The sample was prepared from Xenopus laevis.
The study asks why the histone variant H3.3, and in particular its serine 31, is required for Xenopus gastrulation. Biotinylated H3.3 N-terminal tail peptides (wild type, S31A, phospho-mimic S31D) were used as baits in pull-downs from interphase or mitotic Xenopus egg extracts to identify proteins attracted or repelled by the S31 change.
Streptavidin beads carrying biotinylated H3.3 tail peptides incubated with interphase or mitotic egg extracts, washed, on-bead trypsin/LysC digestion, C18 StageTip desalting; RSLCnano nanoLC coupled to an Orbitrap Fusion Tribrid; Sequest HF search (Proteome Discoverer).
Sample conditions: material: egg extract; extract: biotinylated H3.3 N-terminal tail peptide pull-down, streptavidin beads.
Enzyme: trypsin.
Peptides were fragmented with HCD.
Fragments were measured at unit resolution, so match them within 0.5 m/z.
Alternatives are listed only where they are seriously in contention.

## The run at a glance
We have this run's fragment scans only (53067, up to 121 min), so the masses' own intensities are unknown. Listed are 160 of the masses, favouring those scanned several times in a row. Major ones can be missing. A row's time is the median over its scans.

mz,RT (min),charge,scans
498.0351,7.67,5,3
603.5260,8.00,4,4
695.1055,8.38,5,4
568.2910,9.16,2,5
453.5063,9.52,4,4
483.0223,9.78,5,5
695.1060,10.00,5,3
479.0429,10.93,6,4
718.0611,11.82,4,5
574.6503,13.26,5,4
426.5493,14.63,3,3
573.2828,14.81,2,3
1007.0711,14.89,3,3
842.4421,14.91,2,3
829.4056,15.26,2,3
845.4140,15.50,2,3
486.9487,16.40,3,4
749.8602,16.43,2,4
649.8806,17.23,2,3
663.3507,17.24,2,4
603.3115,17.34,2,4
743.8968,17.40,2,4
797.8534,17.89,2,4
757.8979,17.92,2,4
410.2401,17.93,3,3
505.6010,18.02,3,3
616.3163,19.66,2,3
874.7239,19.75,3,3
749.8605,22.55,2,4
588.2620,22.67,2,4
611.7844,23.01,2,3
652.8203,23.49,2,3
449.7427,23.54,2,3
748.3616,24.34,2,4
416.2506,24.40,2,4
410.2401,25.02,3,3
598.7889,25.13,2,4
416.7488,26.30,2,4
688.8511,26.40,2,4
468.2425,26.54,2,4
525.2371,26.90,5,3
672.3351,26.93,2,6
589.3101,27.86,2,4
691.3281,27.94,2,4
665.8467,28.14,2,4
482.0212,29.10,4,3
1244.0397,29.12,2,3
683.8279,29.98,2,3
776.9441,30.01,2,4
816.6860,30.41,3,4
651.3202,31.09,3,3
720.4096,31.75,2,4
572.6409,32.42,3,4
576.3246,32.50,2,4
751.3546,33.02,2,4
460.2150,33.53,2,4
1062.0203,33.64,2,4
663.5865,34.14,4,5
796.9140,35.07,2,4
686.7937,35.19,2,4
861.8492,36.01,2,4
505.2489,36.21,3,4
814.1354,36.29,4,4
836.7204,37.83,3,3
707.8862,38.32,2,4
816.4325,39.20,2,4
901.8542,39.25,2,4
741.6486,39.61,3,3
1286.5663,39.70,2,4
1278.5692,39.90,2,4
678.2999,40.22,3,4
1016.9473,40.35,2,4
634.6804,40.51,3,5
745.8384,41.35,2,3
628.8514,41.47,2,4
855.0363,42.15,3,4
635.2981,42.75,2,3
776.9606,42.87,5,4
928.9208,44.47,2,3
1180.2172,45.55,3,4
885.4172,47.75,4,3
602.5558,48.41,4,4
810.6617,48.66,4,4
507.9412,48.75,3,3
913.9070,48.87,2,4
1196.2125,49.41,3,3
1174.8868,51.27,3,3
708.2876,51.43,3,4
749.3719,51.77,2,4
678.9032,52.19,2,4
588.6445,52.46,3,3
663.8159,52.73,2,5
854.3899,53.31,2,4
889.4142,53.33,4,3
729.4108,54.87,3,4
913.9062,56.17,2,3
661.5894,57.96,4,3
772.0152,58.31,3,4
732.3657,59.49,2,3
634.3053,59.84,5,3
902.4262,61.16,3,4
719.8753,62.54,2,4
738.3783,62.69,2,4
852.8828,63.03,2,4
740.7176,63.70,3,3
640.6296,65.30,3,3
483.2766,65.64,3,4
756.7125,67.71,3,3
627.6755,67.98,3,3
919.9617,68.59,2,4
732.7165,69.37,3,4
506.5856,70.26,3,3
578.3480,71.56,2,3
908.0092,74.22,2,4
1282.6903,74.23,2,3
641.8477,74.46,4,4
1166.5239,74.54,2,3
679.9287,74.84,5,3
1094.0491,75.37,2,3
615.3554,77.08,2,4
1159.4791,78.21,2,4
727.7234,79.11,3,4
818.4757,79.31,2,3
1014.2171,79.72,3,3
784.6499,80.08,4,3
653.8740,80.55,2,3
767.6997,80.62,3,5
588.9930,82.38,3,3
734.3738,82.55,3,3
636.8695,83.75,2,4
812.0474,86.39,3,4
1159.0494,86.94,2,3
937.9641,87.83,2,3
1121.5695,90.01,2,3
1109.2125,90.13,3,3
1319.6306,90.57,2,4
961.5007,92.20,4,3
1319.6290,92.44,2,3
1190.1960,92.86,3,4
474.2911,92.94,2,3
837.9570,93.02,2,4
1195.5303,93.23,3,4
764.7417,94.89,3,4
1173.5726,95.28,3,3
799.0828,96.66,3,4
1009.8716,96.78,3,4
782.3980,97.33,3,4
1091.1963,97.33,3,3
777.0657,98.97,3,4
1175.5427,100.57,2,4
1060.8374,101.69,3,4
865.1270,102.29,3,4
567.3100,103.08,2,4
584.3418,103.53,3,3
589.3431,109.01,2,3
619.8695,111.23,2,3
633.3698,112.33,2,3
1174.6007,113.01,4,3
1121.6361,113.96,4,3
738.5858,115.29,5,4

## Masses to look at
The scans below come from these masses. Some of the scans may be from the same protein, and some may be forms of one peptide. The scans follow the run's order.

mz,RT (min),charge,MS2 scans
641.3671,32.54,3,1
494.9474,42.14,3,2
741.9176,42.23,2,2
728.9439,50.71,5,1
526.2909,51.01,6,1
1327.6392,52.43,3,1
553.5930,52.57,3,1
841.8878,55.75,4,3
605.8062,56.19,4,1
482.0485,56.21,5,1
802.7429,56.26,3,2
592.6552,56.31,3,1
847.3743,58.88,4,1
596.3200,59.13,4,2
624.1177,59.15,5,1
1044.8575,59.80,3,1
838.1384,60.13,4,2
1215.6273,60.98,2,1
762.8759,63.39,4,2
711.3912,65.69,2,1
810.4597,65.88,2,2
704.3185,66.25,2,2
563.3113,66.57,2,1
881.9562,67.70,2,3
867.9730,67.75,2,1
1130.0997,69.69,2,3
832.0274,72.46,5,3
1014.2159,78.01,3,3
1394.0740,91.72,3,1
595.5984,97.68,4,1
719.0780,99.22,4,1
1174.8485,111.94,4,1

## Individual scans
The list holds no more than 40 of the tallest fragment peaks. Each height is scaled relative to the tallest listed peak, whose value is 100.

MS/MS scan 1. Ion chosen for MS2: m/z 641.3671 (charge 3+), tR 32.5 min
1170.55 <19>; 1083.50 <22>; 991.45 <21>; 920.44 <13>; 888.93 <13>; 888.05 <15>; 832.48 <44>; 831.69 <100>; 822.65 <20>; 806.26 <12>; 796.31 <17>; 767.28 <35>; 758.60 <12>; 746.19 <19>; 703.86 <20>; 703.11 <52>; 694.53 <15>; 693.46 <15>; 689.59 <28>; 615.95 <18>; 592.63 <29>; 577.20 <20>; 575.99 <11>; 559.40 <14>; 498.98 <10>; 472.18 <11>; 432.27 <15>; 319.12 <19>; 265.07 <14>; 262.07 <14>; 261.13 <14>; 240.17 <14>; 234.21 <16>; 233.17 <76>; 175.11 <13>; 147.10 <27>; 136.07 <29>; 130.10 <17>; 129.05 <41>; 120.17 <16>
Candidate: FIEKPRHIEVQILGDK 99%
Protein: Pyruvate carboxylase (LOC108715122, A0A1L8GCZ4)
Marked peaks: 120.17 = immonium F | 129.05 = y1-18 | 147.10 = y1 | 233.17 = a2 | 261.13 = b2 | 262.07 = y2 | 319.12 = y3 | 432.27 = y4 | 498.98 = y9-18^2 | 575.99 = b9^2 | 592.63 = y15^3 or b15^3 | 689.59 = b11^2 | 703.11 = y12^2 | 746.19 = b12^2 | 767.28 = y13^2 | 831.69 = y14^2 | 888.05 = y15^2

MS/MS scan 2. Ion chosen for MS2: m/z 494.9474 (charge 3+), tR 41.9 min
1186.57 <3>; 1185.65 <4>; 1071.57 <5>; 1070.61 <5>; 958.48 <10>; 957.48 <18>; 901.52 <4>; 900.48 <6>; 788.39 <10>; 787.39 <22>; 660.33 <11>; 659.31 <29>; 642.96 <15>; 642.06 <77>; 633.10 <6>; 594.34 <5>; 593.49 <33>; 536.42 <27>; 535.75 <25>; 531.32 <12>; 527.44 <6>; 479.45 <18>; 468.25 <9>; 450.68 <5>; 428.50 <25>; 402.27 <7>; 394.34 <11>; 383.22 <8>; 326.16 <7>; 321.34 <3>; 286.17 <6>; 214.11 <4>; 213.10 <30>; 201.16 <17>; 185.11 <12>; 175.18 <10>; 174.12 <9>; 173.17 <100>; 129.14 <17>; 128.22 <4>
Candidate: SLPDLGLKQENIR 99%
Protein: Pyruvate carboxylase (LOC108715122, A0A1L8GCZ4)
Marked peaks: 173.17 = a2 | 175.18 = y1 | 201.16 = b2 | 394.34 = y6^2 | 402.27 = y3 | 428.50 = y11^3 | 450.68 = y7^2 | 468.25 = b9-17^2 or b9-18^2 | 479.45 = y8^2 | 531.32 = y4 | 535.75 = y9^2 | 593.49 = y10^2 | 633.10 = y11-18^2 | 642.06 = y11^2 | 659.31 = y5 | 660.33 = y5 M+1 | 787.39 = y6 | 788.39 = y6 M+1 | 900.48 = y7 | 901.52 = y7 M+1 | 957.48 = y8 | 958.48 = y8 M+1 | 1070.61 = y9 | 1185.65 = y10 | 1186.57 = y10 M+1

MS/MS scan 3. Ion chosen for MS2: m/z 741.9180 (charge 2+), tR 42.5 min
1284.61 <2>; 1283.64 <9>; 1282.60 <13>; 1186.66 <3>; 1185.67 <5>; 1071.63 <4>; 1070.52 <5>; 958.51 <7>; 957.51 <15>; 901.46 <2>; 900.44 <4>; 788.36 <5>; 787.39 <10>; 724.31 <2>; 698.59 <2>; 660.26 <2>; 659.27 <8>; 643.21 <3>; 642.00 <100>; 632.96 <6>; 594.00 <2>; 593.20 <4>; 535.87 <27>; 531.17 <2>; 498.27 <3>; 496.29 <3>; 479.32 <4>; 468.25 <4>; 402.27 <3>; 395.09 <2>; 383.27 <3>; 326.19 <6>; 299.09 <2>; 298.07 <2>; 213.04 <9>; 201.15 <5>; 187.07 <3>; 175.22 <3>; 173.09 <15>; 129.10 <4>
Same neutral mass as scan 2, at another charge. Shared peaks include that scan's y7, y8, y8^2, y9, y9^2, y10, y10^2 and y11^2.
Candidate: SLPDLGLKQENIR 99%
Protein: Pyruvate carboxylase (LOC108715122, A0A1L8GCZ4)
Marked peaks: 173.09 = a2 | 175.22 = y1 | 201.15 = b2 | 298.07 = b3 | 395.09 = b4-18 | 402.27 = y3 | 479.32 = y8^2 | 498.27 = a5 | 531.17 = y4 | 535.87 = y9^2 | 593.20 = y10^2 | 632.96 = y11-18^2 | 642.00 = y11^2 | 659.27 = y5 | 660.26 = y5 M+1 | 698.59 = y12^2 | 787.39 = y6 | 788.36 = y6 M+1 | 900.44 = y7 | 901.46 = y7 M+1 | 957.51 = y8 | 958.51 = y8 M+1 | 1070.52 = y9 | 1071.63 = y9 M+1 | 1185.67 = y10 | 1186.66 = y10 M+1 | 1282.60 = y11 | 1283.64 = y11 M+1

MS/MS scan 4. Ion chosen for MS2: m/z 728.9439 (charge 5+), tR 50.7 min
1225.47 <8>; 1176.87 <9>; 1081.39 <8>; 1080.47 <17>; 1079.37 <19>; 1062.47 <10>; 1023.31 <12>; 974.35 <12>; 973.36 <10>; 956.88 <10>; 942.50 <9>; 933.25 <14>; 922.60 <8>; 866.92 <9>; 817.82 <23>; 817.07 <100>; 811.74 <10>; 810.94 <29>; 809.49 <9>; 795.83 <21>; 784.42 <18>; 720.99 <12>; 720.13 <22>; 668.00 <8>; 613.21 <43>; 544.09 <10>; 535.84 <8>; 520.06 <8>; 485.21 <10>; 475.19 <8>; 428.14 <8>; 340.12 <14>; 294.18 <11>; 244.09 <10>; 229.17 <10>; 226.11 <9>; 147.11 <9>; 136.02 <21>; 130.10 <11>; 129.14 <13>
Candidate: SGNADVYENEIPGGQYTNLHFQAHSM[Oxidation]GLGNKFK at M+1 75%
Protein: Pyruvate carboxylase (LOC108715122, A0A1L8GCZ4), if the peptide is right
Marked peaks: 129.14 = y1-18 | 136.02 = immonium Y | 147.11 = y1 | 294.18 = y2 | 428.14 = b5-17 | 544.09 = b6 | 784.42 = y21^3 | 809.49 = y14^2 | 817.07 = y22^3 | 933.25 = b9-17 | 973.36 = y17^2 | 1062.47 = b10-17 | 1079.37 = b10

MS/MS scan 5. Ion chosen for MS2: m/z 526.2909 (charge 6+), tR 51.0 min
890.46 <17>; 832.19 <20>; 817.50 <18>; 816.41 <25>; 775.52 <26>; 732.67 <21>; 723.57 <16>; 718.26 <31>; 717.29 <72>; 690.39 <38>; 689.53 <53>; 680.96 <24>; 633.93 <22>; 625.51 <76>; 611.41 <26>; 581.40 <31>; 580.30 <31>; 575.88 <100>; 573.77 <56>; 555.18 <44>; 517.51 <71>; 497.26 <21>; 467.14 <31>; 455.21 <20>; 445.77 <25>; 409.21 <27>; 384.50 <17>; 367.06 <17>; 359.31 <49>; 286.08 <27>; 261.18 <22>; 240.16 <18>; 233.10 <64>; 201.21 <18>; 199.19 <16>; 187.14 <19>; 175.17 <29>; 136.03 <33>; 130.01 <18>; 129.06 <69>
Candidate: FIEKPRHIEVQILGDKYGNVVHLYER 90%
Protein: Pyruvate carboxylase (LOC108715122, A0A1L8GCZ4)
Marked peaks: 136.03 = immonium Y | 175.17 = y1 | 233.10 = a2 | 261.18 = b2 | 286.08 = y2-18 | 359.31 = y5^2 | 455.21 = b7^2 | 467.14 = y3 | 517.51 = y13^3 | 555.18 = y14^3 | 575.88 = b9^2 | 580.30 = y4 | 625.51 = b10^2 or y10^2 | 689.53 = b11^2 or y11^2 | 717.29 = y5 | 718.26 = y5 M+1 | 775.52 = y13^2 | 816.41 = y6 | 832.19 = y14^2

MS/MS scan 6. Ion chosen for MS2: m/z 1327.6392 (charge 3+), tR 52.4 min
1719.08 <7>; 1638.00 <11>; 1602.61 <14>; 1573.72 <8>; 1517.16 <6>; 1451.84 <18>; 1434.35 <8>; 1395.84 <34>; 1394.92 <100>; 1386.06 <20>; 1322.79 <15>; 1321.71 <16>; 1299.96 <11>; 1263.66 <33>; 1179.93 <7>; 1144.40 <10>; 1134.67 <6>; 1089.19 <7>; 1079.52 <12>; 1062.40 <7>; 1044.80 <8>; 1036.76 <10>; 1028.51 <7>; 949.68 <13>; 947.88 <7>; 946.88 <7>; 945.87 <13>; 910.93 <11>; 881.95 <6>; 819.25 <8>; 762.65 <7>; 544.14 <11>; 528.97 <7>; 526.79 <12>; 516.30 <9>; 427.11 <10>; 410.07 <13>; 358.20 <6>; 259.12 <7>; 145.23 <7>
Candidate: SGNADVYENEIPGGQYTNLHFQAHSMGLGNKFKEVK at M+1 50%; or SGNADVYENEIPGGQYTN[Deamidated]LHFQAHSMGLGNKFKEVK 15%; or SGNADVYENEIPGGQ[Deamidated]YTNLHFQAHSMGLGNKFKEVK 10%; or SGNADVYENEIPGGQYTNLHFQ[Deamidated]AHSMGLGNKFKEVK 5%
Protein: Pyruvate carboxylase (LOC108715122, A0A1L8GCZ4), if the peptide is right
Marked peaks, taking the likeliest candidate: 145.23 = b2 | 259.12 = b3 | 358.20 = y3-17 | 427.11 = b5-18 | 516.30 = a6 | 544.14 = b6 | 819.25 = b8-17 | 881.95 = b24^3 | 910.93 = b25^3 or y16^2 | 949.68 = y8 | 1044.80 = y9-18 | 1079.52 = b10 | 1134.67 = y20-18^2 | 1321.71 = precursor-18^3 | 1386.06 = y25-18^2 | 1394.92 = y25^2 | 1719.08 = y30^2

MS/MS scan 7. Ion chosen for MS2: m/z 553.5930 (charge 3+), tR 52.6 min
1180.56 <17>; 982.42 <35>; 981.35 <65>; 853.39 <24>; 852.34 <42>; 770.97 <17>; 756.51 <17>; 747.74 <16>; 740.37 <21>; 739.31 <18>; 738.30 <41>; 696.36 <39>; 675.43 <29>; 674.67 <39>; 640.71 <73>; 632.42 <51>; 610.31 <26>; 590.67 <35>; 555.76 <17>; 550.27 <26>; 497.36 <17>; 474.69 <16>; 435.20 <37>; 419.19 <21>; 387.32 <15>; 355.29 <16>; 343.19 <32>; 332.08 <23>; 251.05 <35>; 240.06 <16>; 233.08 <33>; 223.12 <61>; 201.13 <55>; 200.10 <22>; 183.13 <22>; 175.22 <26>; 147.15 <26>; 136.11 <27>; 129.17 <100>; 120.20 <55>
Candidate: FCEVAKENGMDIFR 99%
Protein: Pyruvate carboxylase (LOC108715122, A0A1L8GCZ4)
Marked peaks: 120.20 = immonium F | 175.22 = y1 | 223.12 = a2 | 233.08 = b2-18 | 240.06 = b4^2 | 251.05 = b2 | 435.20 = y3 | 550.27 = y4 | 590.67 = y10^2 | 640.71 = y11^2 | 738.30 = y6 | 739.31 = y6 M+1 | 756.51 = y13^2 | 852.34 = y7 | 853.39 = y7 M+1 | 981.35 = y8 | 982.42 = y8 M+1 | 1180.56 = y10

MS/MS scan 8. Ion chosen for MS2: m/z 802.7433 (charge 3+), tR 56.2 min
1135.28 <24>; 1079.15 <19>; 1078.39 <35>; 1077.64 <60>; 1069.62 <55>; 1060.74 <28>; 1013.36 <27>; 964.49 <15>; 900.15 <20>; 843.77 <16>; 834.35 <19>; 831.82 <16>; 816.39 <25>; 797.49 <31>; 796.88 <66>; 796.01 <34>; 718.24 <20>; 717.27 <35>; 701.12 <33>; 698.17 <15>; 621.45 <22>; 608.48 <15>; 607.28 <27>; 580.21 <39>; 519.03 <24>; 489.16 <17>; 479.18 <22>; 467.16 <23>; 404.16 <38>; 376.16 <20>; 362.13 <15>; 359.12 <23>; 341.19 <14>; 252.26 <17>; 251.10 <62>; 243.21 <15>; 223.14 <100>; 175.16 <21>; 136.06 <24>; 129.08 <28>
Relative to scan 5, this peptide measures about 746.49 Da lighter. The peaks in common include scan 5's y1, y3, y4, y5, y5^2 and y6.
Candidate: HIEVQILGDKYGNVVHLYER + an aluminium ion in place of three protons (+23.958 Da) (site open) 90%
Protein: Pyruvate carboxylase (LOC108715122, A0A1L8GCZ4)
Marked peaks: 136.06 = immonium Y | 175.16 = y1 | 223.14 = a2 | 251.10 = b2 | 359.12 = y5^2 | 362.13 = b3-18 | 467.16 = y3 | 479.18 = b4 | 580.21 = y4 | 607.28 = b5 | 717.27 = y5 | 718.24 = y5 M+1 | 796.01 = b14^2 | 796.88 = precursor-18^3 | 816.39 = y6 | 843.77 = y14^2 | 964.49 = y16^2 | 1078.39 = y18^2 | 1135.28 = y19^2

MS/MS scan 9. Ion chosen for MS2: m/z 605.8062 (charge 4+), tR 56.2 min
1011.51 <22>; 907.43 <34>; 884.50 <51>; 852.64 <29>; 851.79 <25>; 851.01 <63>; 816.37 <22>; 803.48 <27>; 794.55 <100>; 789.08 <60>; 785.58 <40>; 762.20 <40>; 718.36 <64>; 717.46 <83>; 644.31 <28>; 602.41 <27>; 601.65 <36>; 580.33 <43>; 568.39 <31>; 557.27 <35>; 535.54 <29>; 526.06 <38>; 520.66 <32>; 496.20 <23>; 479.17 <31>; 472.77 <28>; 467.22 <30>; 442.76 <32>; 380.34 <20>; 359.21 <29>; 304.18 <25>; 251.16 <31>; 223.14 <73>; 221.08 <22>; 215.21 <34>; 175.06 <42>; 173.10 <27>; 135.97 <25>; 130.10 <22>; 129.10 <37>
Candidate: not identified

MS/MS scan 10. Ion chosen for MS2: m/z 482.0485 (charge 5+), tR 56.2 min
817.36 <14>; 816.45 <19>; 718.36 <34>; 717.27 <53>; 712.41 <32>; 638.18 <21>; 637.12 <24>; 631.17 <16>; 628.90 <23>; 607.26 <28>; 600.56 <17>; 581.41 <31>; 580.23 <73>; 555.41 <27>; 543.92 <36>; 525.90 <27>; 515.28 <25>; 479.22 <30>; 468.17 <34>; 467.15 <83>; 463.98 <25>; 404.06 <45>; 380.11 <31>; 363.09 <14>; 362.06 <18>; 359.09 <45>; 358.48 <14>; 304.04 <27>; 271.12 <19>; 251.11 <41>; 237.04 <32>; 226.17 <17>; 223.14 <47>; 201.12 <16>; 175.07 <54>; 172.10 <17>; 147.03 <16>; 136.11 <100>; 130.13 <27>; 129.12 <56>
Candidate: no peptide assigned

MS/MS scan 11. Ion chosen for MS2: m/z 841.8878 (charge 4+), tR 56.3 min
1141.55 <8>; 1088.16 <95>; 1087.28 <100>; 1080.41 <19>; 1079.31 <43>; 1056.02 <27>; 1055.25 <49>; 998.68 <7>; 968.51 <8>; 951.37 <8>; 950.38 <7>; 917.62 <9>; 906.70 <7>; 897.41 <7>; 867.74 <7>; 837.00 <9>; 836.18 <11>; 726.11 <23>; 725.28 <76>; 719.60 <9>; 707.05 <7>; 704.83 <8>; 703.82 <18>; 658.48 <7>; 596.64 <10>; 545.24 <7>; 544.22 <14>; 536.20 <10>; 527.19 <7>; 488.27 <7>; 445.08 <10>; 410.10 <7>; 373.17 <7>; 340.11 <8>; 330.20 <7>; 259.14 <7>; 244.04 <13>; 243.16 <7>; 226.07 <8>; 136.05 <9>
Candidate: SGNADVYENEIPGGQYTNLHFQAHSM[Oxidation]GLGNK 90%
Protein: Pyruvate carboxylase (LOC108715122, A0A1L8GCZ4)
Marked peaks: 136.05 = immonium Y | 243.16 = y2-18 | 244.04 = y2-17 | 259.14 = b3 | 330.20 = b4 | 445.08 = b5 | 488.27 = y5 | 527.19 = b6-17 | 544.22 = b6 | 545.24 = b6 M+1 | 596.64 = b11^2 | 707.05 = b7 | 725.28 = y20^3 | 836.18 = b8 or y15^2 | 917.62 = y16^2 | 950.38 = b9 | 1079.31 = b10 | 1087.28 = y20^2

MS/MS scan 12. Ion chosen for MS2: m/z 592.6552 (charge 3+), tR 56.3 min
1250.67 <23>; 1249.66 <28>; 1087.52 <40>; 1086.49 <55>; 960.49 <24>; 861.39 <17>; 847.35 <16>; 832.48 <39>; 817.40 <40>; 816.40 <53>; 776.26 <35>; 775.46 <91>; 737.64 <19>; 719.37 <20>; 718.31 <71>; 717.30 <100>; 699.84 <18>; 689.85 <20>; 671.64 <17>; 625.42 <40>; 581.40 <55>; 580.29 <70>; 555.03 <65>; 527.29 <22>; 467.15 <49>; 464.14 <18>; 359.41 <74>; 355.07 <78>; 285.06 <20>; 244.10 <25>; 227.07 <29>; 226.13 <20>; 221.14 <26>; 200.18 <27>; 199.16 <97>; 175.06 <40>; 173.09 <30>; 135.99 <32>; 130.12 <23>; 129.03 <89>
Against scan 5, the neutral mass is about 1376.76 Da lighter. Shared peaks include that scan's y1, y3, y4, y5, y5^2, y6, y13^2 and y14^3.
Candidate: ILGDKYGNVVHLYER 99%
Protein: Pyruvate carboxylase (LOC108715122, A0A1L8GCZ4)
Marked peaks: 135.99 = immonium Y | 175.06 = y1 | 199.16 = a2 | 227.07 = b2 | 359.41 = y5^2 | 467.15 = y3 | 527.29 = b5 | 555.03 = y14^3 | 580.29 = y4 | 625.42 = y10^2 | 689.85 = y11^2 | 717.30 = y5 | 775.46 = y13^2 | 816.40 = y6 | 861.39 = b8 | 960.49 = b9 | 1086.49 = y9 | 1087.52 = y9 M+1 | 1249.66 = y10 | 1250.67 = y10 M+1

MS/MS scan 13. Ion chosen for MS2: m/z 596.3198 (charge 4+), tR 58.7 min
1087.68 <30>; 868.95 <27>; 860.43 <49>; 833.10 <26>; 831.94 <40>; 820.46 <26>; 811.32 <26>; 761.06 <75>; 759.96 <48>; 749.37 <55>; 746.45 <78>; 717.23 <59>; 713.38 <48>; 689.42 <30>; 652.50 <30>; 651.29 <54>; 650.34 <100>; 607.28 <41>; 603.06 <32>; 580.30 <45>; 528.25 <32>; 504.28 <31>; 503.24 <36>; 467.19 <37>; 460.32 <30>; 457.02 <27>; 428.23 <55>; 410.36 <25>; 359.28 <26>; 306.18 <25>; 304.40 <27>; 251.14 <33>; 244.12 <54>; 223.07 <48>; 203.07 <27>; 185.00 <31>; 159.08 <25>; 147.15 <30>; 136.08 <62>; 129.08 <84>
Against scan 8, the neutral mass is about 23.96 Da lighter. Recurring here: scan 8's b2, b5, y3, y4, y5 and y5^2. Shifted by that mass, divided by the ion's charge: scan 8's y14^2 to 831.94.
Candidate: HIEVQILGDKYGNVVHLYER 99%
Protein: Pyruvate carboxylase (LOC108715122, A0A1L8GCZ4)
Marked peaks: 136.08 = immonium Y | 223.07 = a2 | 251.14 = b2 | 304.40 = b5^2 | 359.28 = y5^2 | 460.32 = y11^3 | 467.19 = y3 | 503.24 = b9^2 | 580.30 = y4 | 607.28 = b5 | 689.42 = y11^2 | 717.23 = y5 | 749.37 = y19^3 | 831.94 = y14^2

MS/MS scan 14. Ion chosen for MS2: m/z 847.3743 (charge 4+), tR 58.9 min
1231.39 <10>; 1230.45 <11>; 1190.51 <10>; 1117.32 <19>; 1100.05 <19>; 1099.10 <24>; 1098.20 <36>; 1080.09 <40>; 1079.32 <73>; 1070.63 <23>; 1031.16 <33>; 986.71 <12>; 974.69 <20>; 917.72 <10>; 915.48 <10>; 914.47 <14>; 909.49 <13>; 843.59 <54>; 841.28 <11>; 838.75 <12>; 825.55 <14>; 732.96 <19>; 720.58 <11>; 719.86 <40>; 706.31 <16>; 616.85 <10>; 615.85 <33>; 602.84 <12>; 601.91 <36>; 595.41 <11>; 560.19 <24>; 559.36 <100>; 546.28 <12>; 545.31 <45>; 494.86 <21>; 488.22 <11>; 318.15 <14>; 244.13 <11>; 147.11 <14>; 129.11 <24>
Candidate: SGNADVYENEIPGGQYTNLHFQAHSMGLGNK with a calcium ion in place of two protons (+37.947 Da) (unlocalised) 40%
Protein: Pyruvate carboxylase (LOC108715122, A0A1L8GCZ4), if the peptide is right
Marked peaks: 129.11 = y1-18 | 147.11 = y1 | 244.13 = y2-17 | 318.15 = y3 | 488.22 = y5 | 494.86 = b9^2 | 559.36 = b10^2 | 595.41 = y11^2 | 615.85 = b11^2 | 706.31 = y7 | 719.86 = y20^3 | 720.58 = y13^2 | 838.75 = y23^3 | 909.49 = y16^2 | 914.47 = y9 | 915.48 = y9 M+1 | 974.69 = b18^2 | 1031.16 = b19^2 | 1079.32 = y20^2 | 1117.32 = b10 | 1230.45 = b11 | 1231.39 = b11 M+1

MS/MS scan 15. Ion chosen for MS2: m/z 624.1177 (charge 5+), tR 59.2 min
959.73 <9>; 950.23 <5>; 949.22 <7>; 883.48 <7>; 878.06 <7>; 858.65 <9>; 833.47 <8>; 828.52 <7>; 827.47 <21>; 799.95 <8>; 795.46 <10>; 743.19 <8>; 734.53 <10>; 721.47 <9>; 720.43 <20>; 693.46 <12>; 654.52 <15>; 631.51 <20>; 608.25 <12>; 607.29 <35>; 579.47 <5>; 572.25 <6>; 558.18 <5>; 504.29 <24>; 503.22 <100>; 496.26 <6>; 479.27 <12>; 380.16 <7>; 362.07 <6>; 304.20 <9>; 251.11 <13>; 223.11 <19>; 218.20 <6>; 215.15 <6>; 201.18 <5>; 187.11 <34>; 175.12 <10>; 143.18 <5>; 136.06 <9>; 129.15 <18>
Candidate: not identified

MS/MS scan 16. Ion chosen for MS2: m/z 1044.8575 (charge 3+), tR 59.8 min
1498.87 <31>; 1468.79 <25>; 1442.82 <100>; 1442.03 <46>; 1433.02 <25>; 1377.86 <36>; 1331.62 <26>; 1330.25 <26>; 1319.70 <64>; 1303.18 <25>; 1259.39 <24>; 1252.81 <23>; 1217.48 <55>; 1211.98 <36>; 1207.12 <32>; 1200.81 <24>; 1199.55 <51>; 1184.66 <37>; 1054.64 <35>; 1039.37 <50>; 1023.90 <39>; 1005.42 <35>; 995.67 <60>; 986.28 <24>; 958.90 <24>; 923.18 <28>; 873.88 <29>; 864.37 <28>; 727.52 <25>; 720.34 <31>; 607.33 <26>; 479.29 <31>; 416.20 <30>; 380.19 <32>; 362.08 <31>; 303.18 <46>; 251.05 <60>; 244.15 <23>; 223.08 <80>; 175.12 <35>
Candidate: HIEVQILGDKYGNVVHLYERDC[Trioxidation]SIQR 35%
Protein: Pyruvate carboxylase (LOC108715122, A0A1L8GCZ4), if the peptide is right
Marked peaks: 175.12 = y1 | 223.08 = a2 | 251.05 = b2 | 303.18 = y2 | 380.19 = b3 | 416.20 = y3 | 479.29 = b4 | 607.33 = b5 | 720.34 = b6 | 958.90 = b17^2 | 1005.42 = b9 | 1207.12 = y20^2 | 1217.48 = y9 | 1433.02 = y24-18^2 or y24-17^2 | 1442.03 = y24^2

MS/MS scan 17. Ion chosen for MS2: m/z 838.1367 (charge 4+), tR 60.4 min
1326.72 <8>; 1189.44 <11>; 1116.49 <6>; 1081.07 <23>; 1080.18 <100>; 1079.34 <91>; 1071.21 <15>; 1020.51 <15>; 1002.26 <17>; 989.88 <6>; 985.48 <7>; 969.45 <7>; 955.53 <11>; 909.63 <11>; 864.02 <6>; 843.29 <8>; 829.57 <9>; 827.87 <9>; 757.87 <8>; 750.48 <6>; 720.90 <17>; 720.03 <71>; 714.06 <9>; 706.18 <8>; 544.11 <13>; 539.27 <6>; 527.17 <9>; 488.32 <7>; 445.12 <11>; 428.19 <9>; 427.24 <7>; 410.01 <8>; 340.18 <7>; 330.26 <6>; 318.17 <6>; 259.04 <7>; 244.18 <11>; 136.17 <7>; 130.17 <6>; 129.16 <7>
Against scan 11, this peptide measures about 15.00 Da lighter. The peaks in common include scan 11's b3, b4, b5, b6 and y5. Shifted by that mass, divided by the ion's charge: that scan's y16^2 to 909.63, y20^2 to 1079.34.
Candidate: SGNADVYEN[Deamidated]EIPGGQYTNLHFQAHSMGLGNK 70%; or SGNADVYENEIPGGQ[Deamidated]YTNLHFQAHSMGLGNK 10%; or SGNADVYENEIPGGQYTNLHFQAHSMGLGNK at M+1 10%
Protein: Pyruvate carboxylase (LOC108715122, A0A1L8GCZ4)
Marked peaks, taking the likeliest candidate: 136.17 = immonium Y | 259.04 = b3 | 318.17 = y3 | 330.26 = b4 | 427.24 = b5-18 | 445.12 = b5 | 488.32 = y5 | 527.17 = b6-17 | 544.11 = b6 | 706.18 = y7 | 720.03 = y20^3 or y13^2 | 757.87 = b15-18^2 | 827.87 = y15^2 | 843.29 = y8 | 909.63 = y16^2 | 1002.26 = y18^2 | 1079.34 = y20^2 | 1080.18 = b10 | 1189.44 = y11 | 1326.72 = y12

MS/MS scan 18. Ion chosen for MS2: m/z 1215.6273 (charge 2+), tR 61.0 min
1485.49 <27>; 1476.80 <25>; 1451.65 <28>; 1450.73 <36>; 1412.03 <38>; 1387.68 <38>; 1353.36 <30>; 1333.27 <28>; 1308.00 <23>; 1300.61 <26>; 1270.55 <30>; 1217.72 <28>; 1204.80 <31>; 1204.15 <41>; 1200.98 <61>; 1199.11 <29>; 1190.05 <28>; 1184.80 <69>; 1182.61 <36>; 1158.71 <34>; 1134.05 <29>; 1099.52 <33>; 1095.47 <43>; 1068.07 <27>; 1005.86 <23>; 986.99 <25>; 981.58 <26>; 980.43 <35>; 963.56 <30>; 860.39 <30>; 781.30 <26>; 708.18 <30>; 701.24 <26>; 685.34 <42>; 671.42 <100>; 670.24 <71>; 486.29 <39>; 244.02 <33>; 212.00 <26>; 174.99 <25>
Candidate: AKPSSVDPVVPPIPM[Oxidation]NDPPPGFR 60%
Protein: Pyruvate carboxylase (LOC108715122, A0A1L8GCZ4), if the peptide is right
Marked peaks: 174.99 = y1 | 670.24 = y6 | 685.34 = b7 | 963.56 = b10-17 | 980.43 = b10 | 981.58 = b10 M+1 | 1270.55 = b13-17 | 1353.36 = y12 | 1450.73 = y13 | 1451.65 = y13 M+1

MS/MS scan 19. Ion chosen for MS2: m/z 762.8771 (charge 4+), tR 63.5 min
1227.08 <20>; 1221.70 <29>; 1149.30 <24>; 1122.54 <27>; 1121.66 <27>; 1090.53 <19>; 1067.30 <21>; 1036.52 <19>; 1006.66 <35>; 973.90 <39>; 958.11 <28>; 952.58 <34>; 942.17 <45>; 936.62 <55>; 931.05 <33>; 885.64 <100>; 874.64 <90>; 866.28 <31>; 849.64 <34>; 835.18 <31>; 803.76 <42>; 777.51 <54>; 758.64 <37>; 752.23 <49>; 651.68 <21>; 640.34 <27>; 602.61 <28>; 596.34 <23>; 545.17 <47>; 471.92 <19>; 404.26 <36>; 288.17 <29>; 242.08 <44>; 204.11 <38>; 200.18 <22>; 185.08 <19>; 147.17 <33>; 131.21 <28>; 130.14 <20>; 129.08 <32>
Candidate: LQVEHTVTEEITDVDLVHAQIHVAEGK and a calcium ion in place of two protons (+37.947 Da), position not fixed by the fragments 90%
Protein: Pyruvate carboxylase (LOC108715122, A0A1L8GCZ4)
Marked peaks: 129.08 = y1-18 | 147.17 = y1 | 204.11 = y2 | 242.08 = b2 | 404.26 = y4 | 640.34 = y6 | 651.68 = y12^2 | 758.64 = precursor-18^4 | 777.51 = y14^2 | 803.76 = b21^3 | 835.18 = y15^2 | 849.64 = b22^3 | 874.64 = b15^2 | 885.64 = y16^2 | 931.05 = b16^2 | 936.62 = y25^3 | 942.17 = y17^2 | 952.58 = y9 | 1006.66 = y18^2 | 1121.66 = y20^2 | 1221.70 = y22^2

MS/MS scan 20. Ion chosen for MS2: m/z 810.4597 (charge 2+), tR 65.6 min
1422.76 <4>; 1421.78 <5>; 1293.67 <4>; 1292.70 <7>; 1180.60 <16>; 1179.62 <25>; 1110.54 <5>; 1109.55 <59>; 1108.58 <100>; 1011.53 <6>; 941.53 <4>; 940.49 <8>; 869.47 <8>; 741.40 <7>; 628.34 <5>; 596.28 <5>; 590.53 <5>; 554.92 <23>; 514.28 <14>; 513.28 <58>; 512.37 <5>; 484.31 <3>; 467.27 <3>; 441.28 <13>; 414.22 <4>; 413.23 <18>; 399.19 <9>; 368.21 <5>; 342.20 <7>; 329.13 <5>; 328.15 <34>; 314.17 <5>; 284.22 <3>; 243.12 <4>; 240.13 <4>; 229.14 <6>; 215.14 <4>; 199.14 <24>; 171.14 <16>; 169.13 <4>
Candidate: VVEIAPAAQLDPQLR 99%
Protein: Pyruvate carboxylase (LOC108715122, A0A1L8GCZ4)
Marked peaks: 171.14 = a2 | 199.14 = b2 | 328.15 = b3 | 399.19 = y3-17 | 413.23 = a4 | 441.28 = b4 | 484.31 = a5 | 512.37 = b5 | 513.28 = y4 | 514.28 = y4 M+1 | 554.92 = y10^2 | 590.53 = y11^2 | 628.34 = y5 | 741.40 = y6 | 869.47 = y7 | 940.49 = y8 | 941.53 = y8 M+1 | 1011.53 = y9 | 1108.58 = y10 | 1109.55 = y10 M+1 | 1179.62 = y11 | 1180.60 = y11 M+1 | 1292.70 = y12 | 1293.67 = y12 M+1 | 1421.78 = y13 | 1422.76 = y13 M+1

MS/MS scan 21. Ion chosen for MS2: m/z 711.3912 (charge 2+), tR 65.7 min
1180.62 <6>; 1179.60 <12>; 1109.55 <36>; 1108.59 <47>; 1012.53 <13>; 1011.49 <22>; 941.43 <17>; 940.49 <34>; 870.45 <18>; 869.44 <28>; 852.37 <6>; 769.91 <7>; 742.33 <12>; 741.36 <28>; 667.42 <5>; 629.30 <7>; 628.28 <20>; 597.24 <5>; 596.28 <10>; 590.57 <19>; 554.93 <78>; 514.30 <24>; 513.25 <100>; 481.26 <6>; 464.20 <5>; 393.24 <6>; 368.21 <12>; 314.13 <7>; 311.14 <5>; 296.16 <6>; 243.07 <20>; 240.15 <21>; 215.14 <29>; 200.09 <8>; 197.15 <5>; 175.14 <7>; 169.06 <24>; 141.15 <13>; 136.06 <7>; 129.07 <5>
Compared with scan 20, the neutral mass is about 198.14 Da lighter. The peaks in common include that scan's y6, y7, y8, y9, y10, y10^2, y11 and y11^2. Moved by the same mass: that scan's b4 to 243.07 (b2 here), b5 to 314.13 (b3 here).
Candidate: EIAPAAQLDPQLR 99%
Protein: Pyruvate carboxylase (LOC108715122, A0A1L8GCZ4)
Marked peaks: 175.14 = y1 | 215.14 = a2 | 243.07 = b2 | 296.16 = b3-18 | 314.13 = b3 | 393.24 = b4-18 | 464.20 = b5-18 | 513.25 = y4 | 514.30 = y4 M+1 | 554.93 = y10^2 | 590.57 = y11^2 | 628.28 = y5 | 629.30 = y5 M+1 | 741.36 = y6 | 742.33 = y6 M+1 | 852.37 = y7-17 | 869.44 = y7 | 870.45 = y7 M+1 | 940.49 = y8 | 941.43 = y8 M+1 | 1011.49 = y9 | 1012.53 = y9 M+1 | 1108.59 = y10 | 1109.55 = y10 M+1 | 1179.60 = y11 | 1180.62 = y11 M+1

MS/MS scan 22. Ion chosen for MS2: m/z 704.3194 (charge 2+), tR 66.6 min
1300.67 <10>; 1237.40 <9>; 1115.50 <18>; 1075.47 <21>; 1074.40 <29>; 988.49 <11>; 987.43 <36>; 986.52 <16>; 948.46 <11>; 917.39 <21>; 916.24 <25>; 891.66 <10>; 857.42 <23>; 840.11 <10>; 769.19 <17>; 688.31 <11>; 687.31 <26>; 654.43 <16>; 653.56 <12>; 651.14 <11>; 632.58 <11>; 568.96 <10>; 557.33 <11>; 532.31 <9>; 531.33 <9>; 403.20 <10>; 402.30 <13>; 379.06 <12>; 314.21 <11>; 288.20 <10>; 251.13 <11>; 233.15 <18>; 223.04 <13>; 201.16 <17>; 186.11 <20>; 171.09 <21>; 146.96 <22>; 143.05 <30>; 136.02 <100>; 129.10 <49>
Candidate: GLYSAFDCTATMK 99%
Protein: Pyruvate carboxylase (LOC108715122, A0A1L8GCZ4)
Marked peaks: 129.10 = y1-18 | 136.02 = immonium Y | 143.05 = a2 | 146.96 = y1 | 171.09 = b2 | 379.06 = y3 | 654.43 = y6 | 769.19 = y7 | 857.42 = b8 | 916.24 = y8 | 987.43 = y9 | 988.49 = y9 M+1 | 1074.40 = y10 | 1075.47 = y10 M+1 | 1237.40 = y11

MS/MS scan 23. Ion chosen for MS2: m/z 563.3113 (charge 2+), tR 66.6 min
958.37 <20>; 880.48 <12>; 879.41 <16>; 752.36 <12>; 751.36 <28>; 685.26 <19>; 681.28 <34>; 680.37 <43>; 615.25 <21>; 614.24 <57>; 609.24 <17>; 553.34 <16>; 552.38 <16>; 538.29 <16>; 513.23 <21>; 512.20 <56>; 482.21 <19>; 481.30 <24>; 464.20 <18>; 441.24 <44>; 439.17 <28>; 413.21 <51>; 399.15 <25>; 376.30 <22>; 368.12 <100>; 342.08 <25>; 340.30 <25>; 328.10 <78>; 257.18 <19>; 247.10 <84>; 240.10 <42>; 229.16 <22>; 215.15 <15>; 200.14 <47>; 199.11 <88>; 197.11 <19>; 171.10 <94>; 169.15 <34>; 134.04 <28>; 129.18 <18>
Compared with scan 20, the neutral mass is about 494.30 Da lighter. The peaks in common include scan 20's b2, b3, b4 and b5. Shifted by that mass: that scan's y5 to 134.04 (y1 here), y6 to 247.10 (y2 here), y10 to 614.24 (y6 here), y11 to 685.26 (y7 here).
Candidate: VVEIAPAAQLD 99%
Protein: Pyruvate carboxylase (LOC108715122, A0A1L8GCZ4)
Marked peaks: 134.04 = y1 | 171.10 = a2 | 199.11 = b2 | 229.16 = y2-18 | 247.10 = y2 | 328.10 = b3 | 413.21 = a4 | 441.24 = b4 | 512.20 = b5 | 513.23 = b5 M+1 | 609.24 = b6 | 614.24 = y6 | 615.25 = y6 M+1 | 680.37 = b7 | 685.26 = y7 | 751.36 = b8 | 752.36 = b8 M+1 | 879.41 = b9

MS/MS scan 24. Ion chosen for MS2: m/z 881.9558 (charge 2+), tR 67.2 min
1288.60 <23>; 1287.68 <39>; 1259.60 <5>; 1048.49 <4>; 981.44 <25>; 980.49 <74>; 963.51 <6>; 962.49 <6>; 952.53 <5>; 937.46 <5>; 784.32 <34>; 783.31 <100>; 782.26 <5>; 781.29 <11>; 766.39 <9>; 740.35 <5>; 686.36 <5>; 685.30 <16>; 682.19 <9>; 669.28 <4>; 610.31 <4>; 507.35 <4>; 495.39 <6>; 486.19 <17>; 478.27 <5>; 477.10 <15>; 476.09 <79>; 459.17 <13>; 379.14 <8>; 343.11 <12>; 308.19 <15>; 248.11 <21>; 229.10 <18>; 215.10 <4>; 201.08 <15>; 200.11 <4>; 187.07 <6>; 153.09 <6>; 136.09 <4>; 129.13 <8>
Candidate: AKPSSVDPVVPPIPMND 98%
Protein: Pyruvate carboxylase (LOC108715122, A0A1L8GCZ4)
Marked peaks: 200.11 = b2 | 248.11 = y2 | 379.14 = y3 | 459.17 = y4-17 | 476.09 = y4 | 477.10 = y4 M+1 | 669.28 = y6-17 | 685.30 = b7 | 766.39 = y7-17 | 783.31 = y7 | 784.32 = y7 M+1 | 952.53 = a10 | 962.49 = b10-18 | 980.49 = b10 | 981.44 = y9 | 1259.60 = a13 | 1287.68 = b13 | 1288.60 = b13 M+1

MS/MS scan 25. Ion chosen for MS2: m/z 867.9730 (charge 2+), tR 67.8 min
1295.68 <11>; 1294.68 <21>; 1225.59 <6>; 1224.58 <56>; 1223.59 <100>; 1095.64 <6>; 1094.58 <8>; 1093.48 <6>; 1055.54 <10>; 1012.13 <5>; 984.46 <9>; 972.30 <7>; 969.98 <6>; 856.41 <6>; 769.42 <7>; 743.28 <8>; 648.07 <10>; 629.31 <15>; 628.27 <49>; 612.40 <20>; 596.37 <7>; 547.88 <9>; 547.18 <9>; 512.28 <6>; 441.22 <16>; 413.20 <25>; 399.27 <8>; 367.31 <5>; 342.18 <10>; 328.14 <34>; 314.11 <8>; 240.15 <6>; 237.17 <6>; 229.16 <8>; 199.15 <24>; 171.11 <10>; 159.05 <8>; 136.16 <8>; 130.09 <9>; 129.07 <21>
Relative to scan 20, the neutral mass is about 115.03 Da heavier. The peaks in common include that scan's b2, b3, b4 and b5. Shifted by that mass: that scan's y4 to 628.27 (y5 here), y5 to 743.28 (y6 here), y6 to 856.41 (y7 here), y7 to 984.46 (y8 here), y8 to 1055.54 (y9 here).
Candidate: VVEIAPAAQLDPQLRD 99%
Protein: Pyruvate carboxylase (LOC108715122, A0A1L8GCZ4)
Marked peaks: 171.11 = a2 | 199.15 = b2 | 328.14 = b3 | 413.20 = a4 | 441.22 = b4 | 512.28 = b5 | 612.40 = y11^2 | 628.27 = y5 | 629.31 = y5 M+1 | 648.07 = y12^2 | 743.28 = y6 | 856.41 = y7 | 984.46 = y8 | 1055.54 = y9 | 1223.59 = y11 | 1224.58 = y11 M+1 | 1294.68 = y12 | 1295.68 = y12 M+1

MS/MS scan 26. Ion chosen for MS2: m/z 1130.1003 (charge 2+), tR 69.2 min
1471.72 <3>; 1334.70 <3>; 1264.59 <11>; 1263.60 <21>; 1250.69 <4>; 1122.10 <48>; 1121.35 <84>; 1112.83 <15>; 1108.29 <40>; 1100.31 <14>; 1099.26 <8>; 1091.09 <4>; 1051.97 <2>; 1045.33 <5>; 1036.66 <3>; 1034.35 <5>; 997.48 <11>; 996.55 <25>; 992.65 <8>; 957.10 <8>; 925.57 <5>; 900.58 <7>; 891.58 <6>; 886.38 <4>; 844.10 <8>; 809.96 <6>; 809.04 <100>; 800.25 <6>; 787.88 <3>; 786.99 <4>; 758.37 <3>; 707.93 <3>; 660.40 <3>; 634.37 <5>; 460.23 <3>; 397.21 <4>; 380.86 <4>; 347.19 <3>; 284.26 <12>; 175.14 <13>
Candidate: GLLLMDTTFRDAHQSLLATR 99%
Protein: Pyruvate carboxylase (LOC108715122, A0A1L8GCZ4)
Marked peaks: 175.14 = y1 | 284.26 = b3 | 347.19 = y3 | 397.21 = b4 | 460.23 = y4 | 634.37 = y11^2 | 660.40 = y6 | 707.93 = y12^2 | 758.37 = y13^2 | 809.04 = y14^2 | 844.10 = b15^2 | 900.58 = b16^2 | 925.57 = y8 | 957.10 = b17^2 | 996.55 = y9 | 997.48 = y9 M+1 | 1045.33 = y18^2 | 1121.35 = precursor-18^2 | 1250.69 = y11-17 | 1263.60 = b11 | 1264.59 = b11 M+1 | 1334.70 = b12 | 1471.72 = b13

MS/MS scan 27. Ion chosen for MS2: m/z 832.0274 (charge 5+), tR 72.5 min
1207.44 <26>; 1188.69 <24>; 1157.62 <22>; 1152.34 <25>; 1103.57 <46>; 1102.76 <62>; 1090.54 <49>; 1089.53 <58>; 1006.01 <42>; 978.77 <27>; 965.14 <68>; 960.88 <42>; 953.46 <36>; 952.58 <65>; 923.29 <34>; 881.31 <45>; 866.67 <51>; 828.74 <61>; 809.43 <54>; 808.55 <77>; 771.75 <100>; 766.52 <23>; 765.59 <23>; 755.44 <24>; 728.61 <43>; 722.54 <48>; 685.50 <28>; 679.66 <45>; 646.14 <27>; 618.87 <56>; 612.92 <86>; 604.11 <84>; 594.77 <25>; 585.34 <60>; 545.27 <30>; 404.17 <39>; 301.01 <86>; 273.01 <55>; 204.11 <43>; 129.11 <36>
Compared with scan 19, the neutral mass is about 1107.62 Da heavier. Recurring here: that scan's y2, y4 and y9.
Candidate: HYFIEVNSRLQVEHTVTEEITDVDLVHAQIHVAEGK 90%
Protein: Pyruvate carboxylase (LOC108715122, A0A1L8GCZ4)
Marked peaks: 129.11 = y1-18 | 204.11 = y2 | 273.01 = a2 | 301.01 = b2 | 404.17 = y4 | 545.27 = y10^2 | 594.77 = y11^2 | 728.61 = b18^3 | 808.55 = b13^2 | 828.74 = precursor-18^5 | 881.31 = y8 or b22^3 | 952.58 = y9 | 953.46 = y9 M+1 | 1089.53 = y10 | 1090.54 = y10 M+1 | 1102.76 = y20^2 | 1152.34 = y21^2 | 1188.69 = y11

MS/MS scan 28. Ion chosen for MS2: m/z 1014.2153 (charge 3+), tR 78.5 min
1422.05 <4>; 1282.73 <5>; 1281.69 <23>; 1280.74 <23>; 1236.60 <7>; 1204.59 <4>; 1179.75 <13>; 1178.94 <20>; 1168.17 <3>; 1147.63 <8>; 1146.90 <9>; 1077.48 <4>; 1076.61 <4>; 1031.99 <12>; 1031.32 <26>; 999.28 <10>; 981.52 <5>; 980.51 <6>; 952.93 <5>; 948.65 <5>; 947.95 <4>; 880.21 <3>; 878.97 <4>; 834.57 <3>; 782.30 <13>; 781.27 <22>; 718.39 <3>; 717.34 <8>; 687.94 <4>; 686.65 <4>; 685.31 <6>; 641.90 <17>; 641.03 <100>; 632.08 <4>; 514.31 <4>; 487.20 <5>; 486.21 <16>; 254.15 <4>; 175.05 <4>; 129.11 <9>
Candidate: AKPSSVDPVVPPIPM[Oxidation]NDPPPGFRDILLR 90%
Protein: Pyruvate carboxylase (LOC108715122, A0A1L8GCZ4)
Marked peaks: 175.05 = y1 | 514.31 = y4 | 641.03 = y11^2 | 685.31 = b7 | 687.94 = y18^3 | 947.95 = y26^3 | 980.51 = b10 | 981.52 = b10 M+1 | 1031.32 = y18^2 | 1178.94 = y21^2 | 1236.60 = y22^2 | 1280.74 = y11 | 1281.69 = y11 M+1

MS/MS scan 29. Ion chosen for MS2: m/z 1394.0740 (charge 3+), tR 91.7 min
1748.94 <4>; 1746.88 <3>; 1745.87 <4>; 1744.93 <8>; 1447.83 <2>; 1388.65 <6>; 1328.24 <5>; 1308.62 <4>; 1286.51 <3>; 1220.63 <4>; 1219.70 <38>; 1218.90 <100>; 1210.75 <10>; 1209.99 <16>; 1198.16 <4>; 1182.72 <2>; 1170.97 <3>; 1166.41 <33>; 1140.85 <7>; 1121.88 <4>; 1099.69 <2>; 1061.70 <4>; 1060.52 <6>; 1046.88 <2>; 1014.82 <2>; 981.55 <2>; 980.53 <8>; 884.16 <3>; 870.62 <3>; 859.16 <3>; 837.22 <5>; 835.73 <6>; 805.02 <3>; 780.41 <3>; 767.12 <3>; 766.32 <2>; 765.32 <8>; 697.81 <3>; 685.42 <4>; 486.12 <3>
Candidate: AKPSSVDPVVPPIPMNDPPPGFRDILLREGPEGFAQAIR 60%
Protein: Pyruvate carboxylase (LOC108715122, A0A1L8GCZ4), if the peptide is right
Marked peaks: 685.42 = b7 | 765.32 = b8-17 | 766.32 = b8-17 M+1 | 835.73 = y15^2 | 980.53 = b10 | 981.55 = b10 M+1 | 1060.52 = b11-17 | 1061.70 = b11-17 M+1 | 1121.88 = y20^2 | 1166.41 = y32^3 | 1209.99 = y22-18^2 | 1218.90 = y22^2 | 1744.93 = b17 | 1745.87 = b17 M+1

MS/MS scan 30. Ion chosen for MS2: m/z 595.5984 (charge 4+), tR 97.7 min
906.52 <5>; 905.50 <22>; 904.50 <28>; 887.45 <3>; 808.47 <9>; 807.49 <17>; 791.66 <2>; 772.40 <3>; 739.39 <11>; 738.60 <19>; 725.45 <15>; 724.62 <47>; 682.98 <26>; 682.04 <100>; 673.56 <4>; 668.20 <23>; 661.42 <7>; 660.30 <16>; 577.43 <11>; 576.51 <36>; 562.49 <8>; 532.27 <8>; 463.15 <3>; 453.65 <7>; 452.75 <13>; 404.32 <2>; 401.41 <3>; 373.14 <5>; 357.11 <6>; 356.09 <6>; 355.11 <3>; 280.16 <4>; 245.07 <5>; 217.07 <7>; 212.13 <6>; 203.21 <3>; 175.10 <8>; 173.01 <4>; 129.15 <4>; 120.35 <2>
Candidate: RLQELRELIPNIPFQMLLR 99%
Protein: Pyruvate carboxylase (LOC108715122, A0A1L8GCZ4)
Marked peaks: 129.15 = a1 | 175.10 = y1 | 401.41 = y3 | 404.32 = y6^2 | 452.75 = y7^2 | 463.15 = b7^2 | 532.27 = y4 | 576.51 = b9^2 | 660.30 = y5 | 661.42 = y5 M+1 | 682.04 = b11^2 | 738.60 = b12^2 | 807.49 = y6 | 808.47 = y6 M+1 | 887.45 = y7-17 | 904.50 = y7

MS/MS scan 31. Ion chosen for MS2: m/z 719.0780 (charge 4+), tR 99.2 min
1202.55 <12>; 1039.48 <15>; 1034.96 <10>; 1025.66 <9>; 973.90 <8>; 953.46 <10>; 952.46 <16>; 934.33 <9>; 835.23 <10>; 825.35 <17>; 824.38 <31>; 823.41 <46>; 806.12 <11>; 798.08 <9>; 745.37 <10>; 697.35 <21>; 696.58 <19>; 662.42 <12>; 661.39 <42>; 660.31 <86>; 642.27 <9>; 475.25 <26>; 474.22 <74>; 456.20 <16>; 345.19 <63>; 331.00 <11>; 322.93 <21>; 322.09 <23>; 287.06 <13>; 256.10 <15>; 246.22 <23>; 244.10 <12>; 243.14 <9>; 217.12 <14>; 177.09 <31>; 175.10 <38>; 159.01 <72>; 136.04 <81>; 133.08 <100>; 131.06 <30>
Candidate: GTDQDTGIQLEKVFDYSEYWEVAR with an aluminium ion in place of three protons (+23.958 Da) (unlocalised) 90%
Protein: Pyruvate carboxylase (LOC108715122, A0A1L8GCZ4)
Marked peaks: 131.06 = a2 | 136.04 = immonium Y | 175.10 = y1 | 246.22 = y2 | 256.10 = b3-18 | 345.19 = y3 | 456.20 = y4-18 | 474.22 = y4 | 475.25 = y4 M+1 | 642.27 = b6 | 660.31 = y5 | 661.39 = y5 M+1 | 823.41 = y6 | 824.38 = y6 M+1 | 934.33 = y7-18 | 952.46 = y7 | 953.46 = y7 M+1 | 1039.48 = y8 | 1202.55 = y9

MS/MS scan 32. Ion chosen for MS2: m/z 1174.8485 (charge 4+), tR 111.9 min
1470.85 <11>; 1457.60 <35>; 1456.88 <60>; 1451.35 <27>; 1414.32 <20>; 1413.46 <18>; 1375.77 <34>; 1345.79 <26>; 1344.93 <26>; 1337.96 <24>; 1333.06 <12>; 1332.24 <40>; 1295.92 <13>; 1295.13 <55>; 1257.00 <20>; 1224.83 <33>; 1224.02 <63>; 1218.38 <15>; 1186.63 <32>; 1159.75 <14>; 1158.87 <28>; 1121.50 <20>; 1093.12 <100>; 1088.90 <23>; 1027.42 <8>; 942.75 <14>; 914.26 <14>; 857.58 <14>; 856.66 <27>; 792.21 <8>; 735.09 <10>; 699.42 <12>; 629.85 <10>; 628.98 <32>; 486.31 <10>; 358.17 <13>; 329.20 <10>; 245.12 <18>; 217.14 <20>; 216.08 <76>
Candidate: TNIPFLQNVLNNNQFLHGTVDTQFIDENPDLFNLRPVQNR at M+1 80%
Protein: Pyruvate carboxylase (LOC108715122, A0A1L8GCZ4), if the peptide is right
Marked peaks: 216.08 = b2 | 329.20 = b3 | 628.98 = y10^2 | 735.09 = y12^2 | 792.21 = y13^2 | 856.66 = y14^2 | 914.26 = y15^2 | 942.75 = y24^3 | 1027.42 = b9 | 1158.87 = y19^2 | 1224.02 = y31^3 | 1295.13 = y33^3 | 1344.93 = y23^2 | 1413.46 = y24^2 | 1456.88 = y37^3

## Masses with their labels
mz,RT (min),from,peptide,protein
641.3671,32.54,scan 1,FIEKPRHIEVQILGDK,Pyruvate carboxylase (A0A1L8GCZ4)
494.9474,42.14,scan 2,SLPDLGLKQENIR,Pyruvate carboxylase (A0A1L8GCZ4)
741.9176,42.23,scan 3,SLPDLGLKQENIR,Pyruvate carboxylase (A0A1L8GCZ4)
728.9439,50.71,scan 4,SGNADVYENEIPGGQYTNLHFQAHSM[Oxidation]GLGNKFK at M+1 (uncertain),"Pyruvate carboxylase (A0A1L8GCZ4), if the peptide is right"
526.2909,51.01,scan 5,FIEKPRHIEVQILGDKYGNVVHLYER,Pyruvate carboxylase (A0A1L8GCZ4)
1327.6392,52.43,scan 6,SGNADVYENEIPGGQYTNLHFQAHSMGLGNKFKEVK at M+1 (uncertain),"Pyruvate carboxylase (A0A1L8GCZ4), if the peptide is right"
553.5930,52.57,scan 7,FCEVAKENGMDIFR,Pyruvate carboxylase (A0A1L8GCZ4)
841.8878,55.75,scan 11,SGNADVYENEIPGGQYTNLHFQAHSM[Oxidation]GLGNK,Pyruvate carboxylase (A0A1L8GCZ4)
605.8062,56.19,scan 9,unknown,-
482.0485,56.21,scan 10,unknown,-
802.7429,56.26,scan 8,HIEVQILGDKYGNVVHLYER with an aluminium ion in place of three protons (+23.958 Da) (unlocalised),Pyruvate carboxylase (A0A1L8GCZ4)
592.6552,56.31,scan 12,ILGDKYGNVVHLYER,Pyruvate carboxylase (A0A1L8GCZ4)
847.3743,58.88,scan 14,SGNADVYENEIPGGQYTNLHFQAHSMGLGNK + a calcium ion in place of two protons (+37.947 Da) (site open) (only a guess),"Pyruvate carboxylase (A0A1L8GCZ4), if the peptide is right"
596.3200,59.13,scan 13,HIEVQILGDKYGNVVHLYER,Pyruvate carboxylase (A0A1L8GCZ4)
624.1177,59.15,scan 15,unknown,-
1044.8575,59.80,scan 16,HIEVQILGDKYGNVVHLYERDC[Trioxidation]SIQR (only a guess),"Pyruvate carboxylase (A0A1L8GCZ4), if the peptide is right"
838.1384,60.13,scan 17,SGNADVYEN[Deamidated]EIPGGQYTNLHFQAHSMGLGNK (modification uncertain),Pyruvate carboxylase (A0A1L8GCZ4)
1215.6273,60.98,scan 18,AKPSSVDPVVPPIPM[Oxidation]NDPPPGFR (uncertain),"Pyruvate carboxylase (A0A1L8GCZ4), if the peptide is right"
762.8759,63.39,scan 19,LQVEHTVTEEITDVDLVHAQIHVAEGK + a calcium ion in place of two protons (+37.947 Da) (site open),Pyruvate carboxylase (A0A1L8GCZ4)
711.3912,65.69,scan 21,EIAPAAQLDPQLR,Pyruvate carboxylase (A0A1L8GCZ4)
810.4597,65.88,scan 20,VVEIAPAAQLDPQLR,Pyruvate carboxylase (A0A1L8GCZ4)
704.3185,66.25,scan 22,GLYSAFDCTATMK,Pyruvate carboxylase (A0A1L8GCZ4)
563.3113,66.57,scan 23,VVEIAPAAQLD,Pyruvate carboxylase (A0A1L8GCZ4)
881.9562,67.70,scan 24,AKPSSVDPVVPPIPMND,Pyruvate carboxylase (A0A1L8GCZ4)
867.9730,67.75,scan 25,VVEIAPAAQLDPQLRD,Pyruvate carboxylase (A0A1L8GCZ4)
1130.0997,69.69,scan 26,GLLLMDTTFRDAHQSLLATR,Pyruvate carboxylase (A0A1L8GCZ4)
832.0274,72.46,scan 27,HYFIEVNSRLQVEHTVTEEITDVDLVHAQIHVAEGK,Pyruvate carboxylase (A0A1L8GCZ4)
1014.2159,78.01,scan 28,AKPSSVDPVVPPIPM[Oxidation]NDPPPGFRDILLR,Pyruvate carboxylase (A0A1L8GCZ4)
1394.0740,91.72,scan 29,AKPSSVDPVVPPIPMNDPPPGFRDILLREGPEGFAQAIR (uncertain),"Pyruvate carboxylase (A0A1L8GCZ4), if the peptide is right"
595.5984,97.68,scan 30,RLQELRELIPNIPFQMLLR,Pyruvate carboxylase (A0A1L8GCZ4)
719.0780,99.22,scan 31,"GTDQDTGIQLEKVFDYSEYWEVAR, carrying an aluminium ion in place of three protons (+23.958 Da) at an undetermined site",Pyruvate carboxylase (A0A1L8GCZ4)
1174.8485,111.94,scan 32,TNIPFLQNVLNNNQFLHGTVDTQFIDENPDLFNLRPVQNR at M+1 (uncertain),"Pyruvate carboxylase (A0A1L8GCZ4), if the peptide is right"

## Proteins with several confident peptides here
- Scans 1, 2, 3, 5, 7, 8, 11, 12, 13, 17, 19, 20, 21, 22, 23, 24, 25, 26, 27, 28, 30 and 31: 19 peptides of Pyruvate carboxylase (LOC108715122, A0A1L8GCZ4). These scans cover residues 238-263, 274-289, 320-368, 520-547, 562-581, 626-644, 662-675 and 819-886 of its 1177 residues. Scans 4, 6, 14, 16, 18, 29 and 32 may belong here too.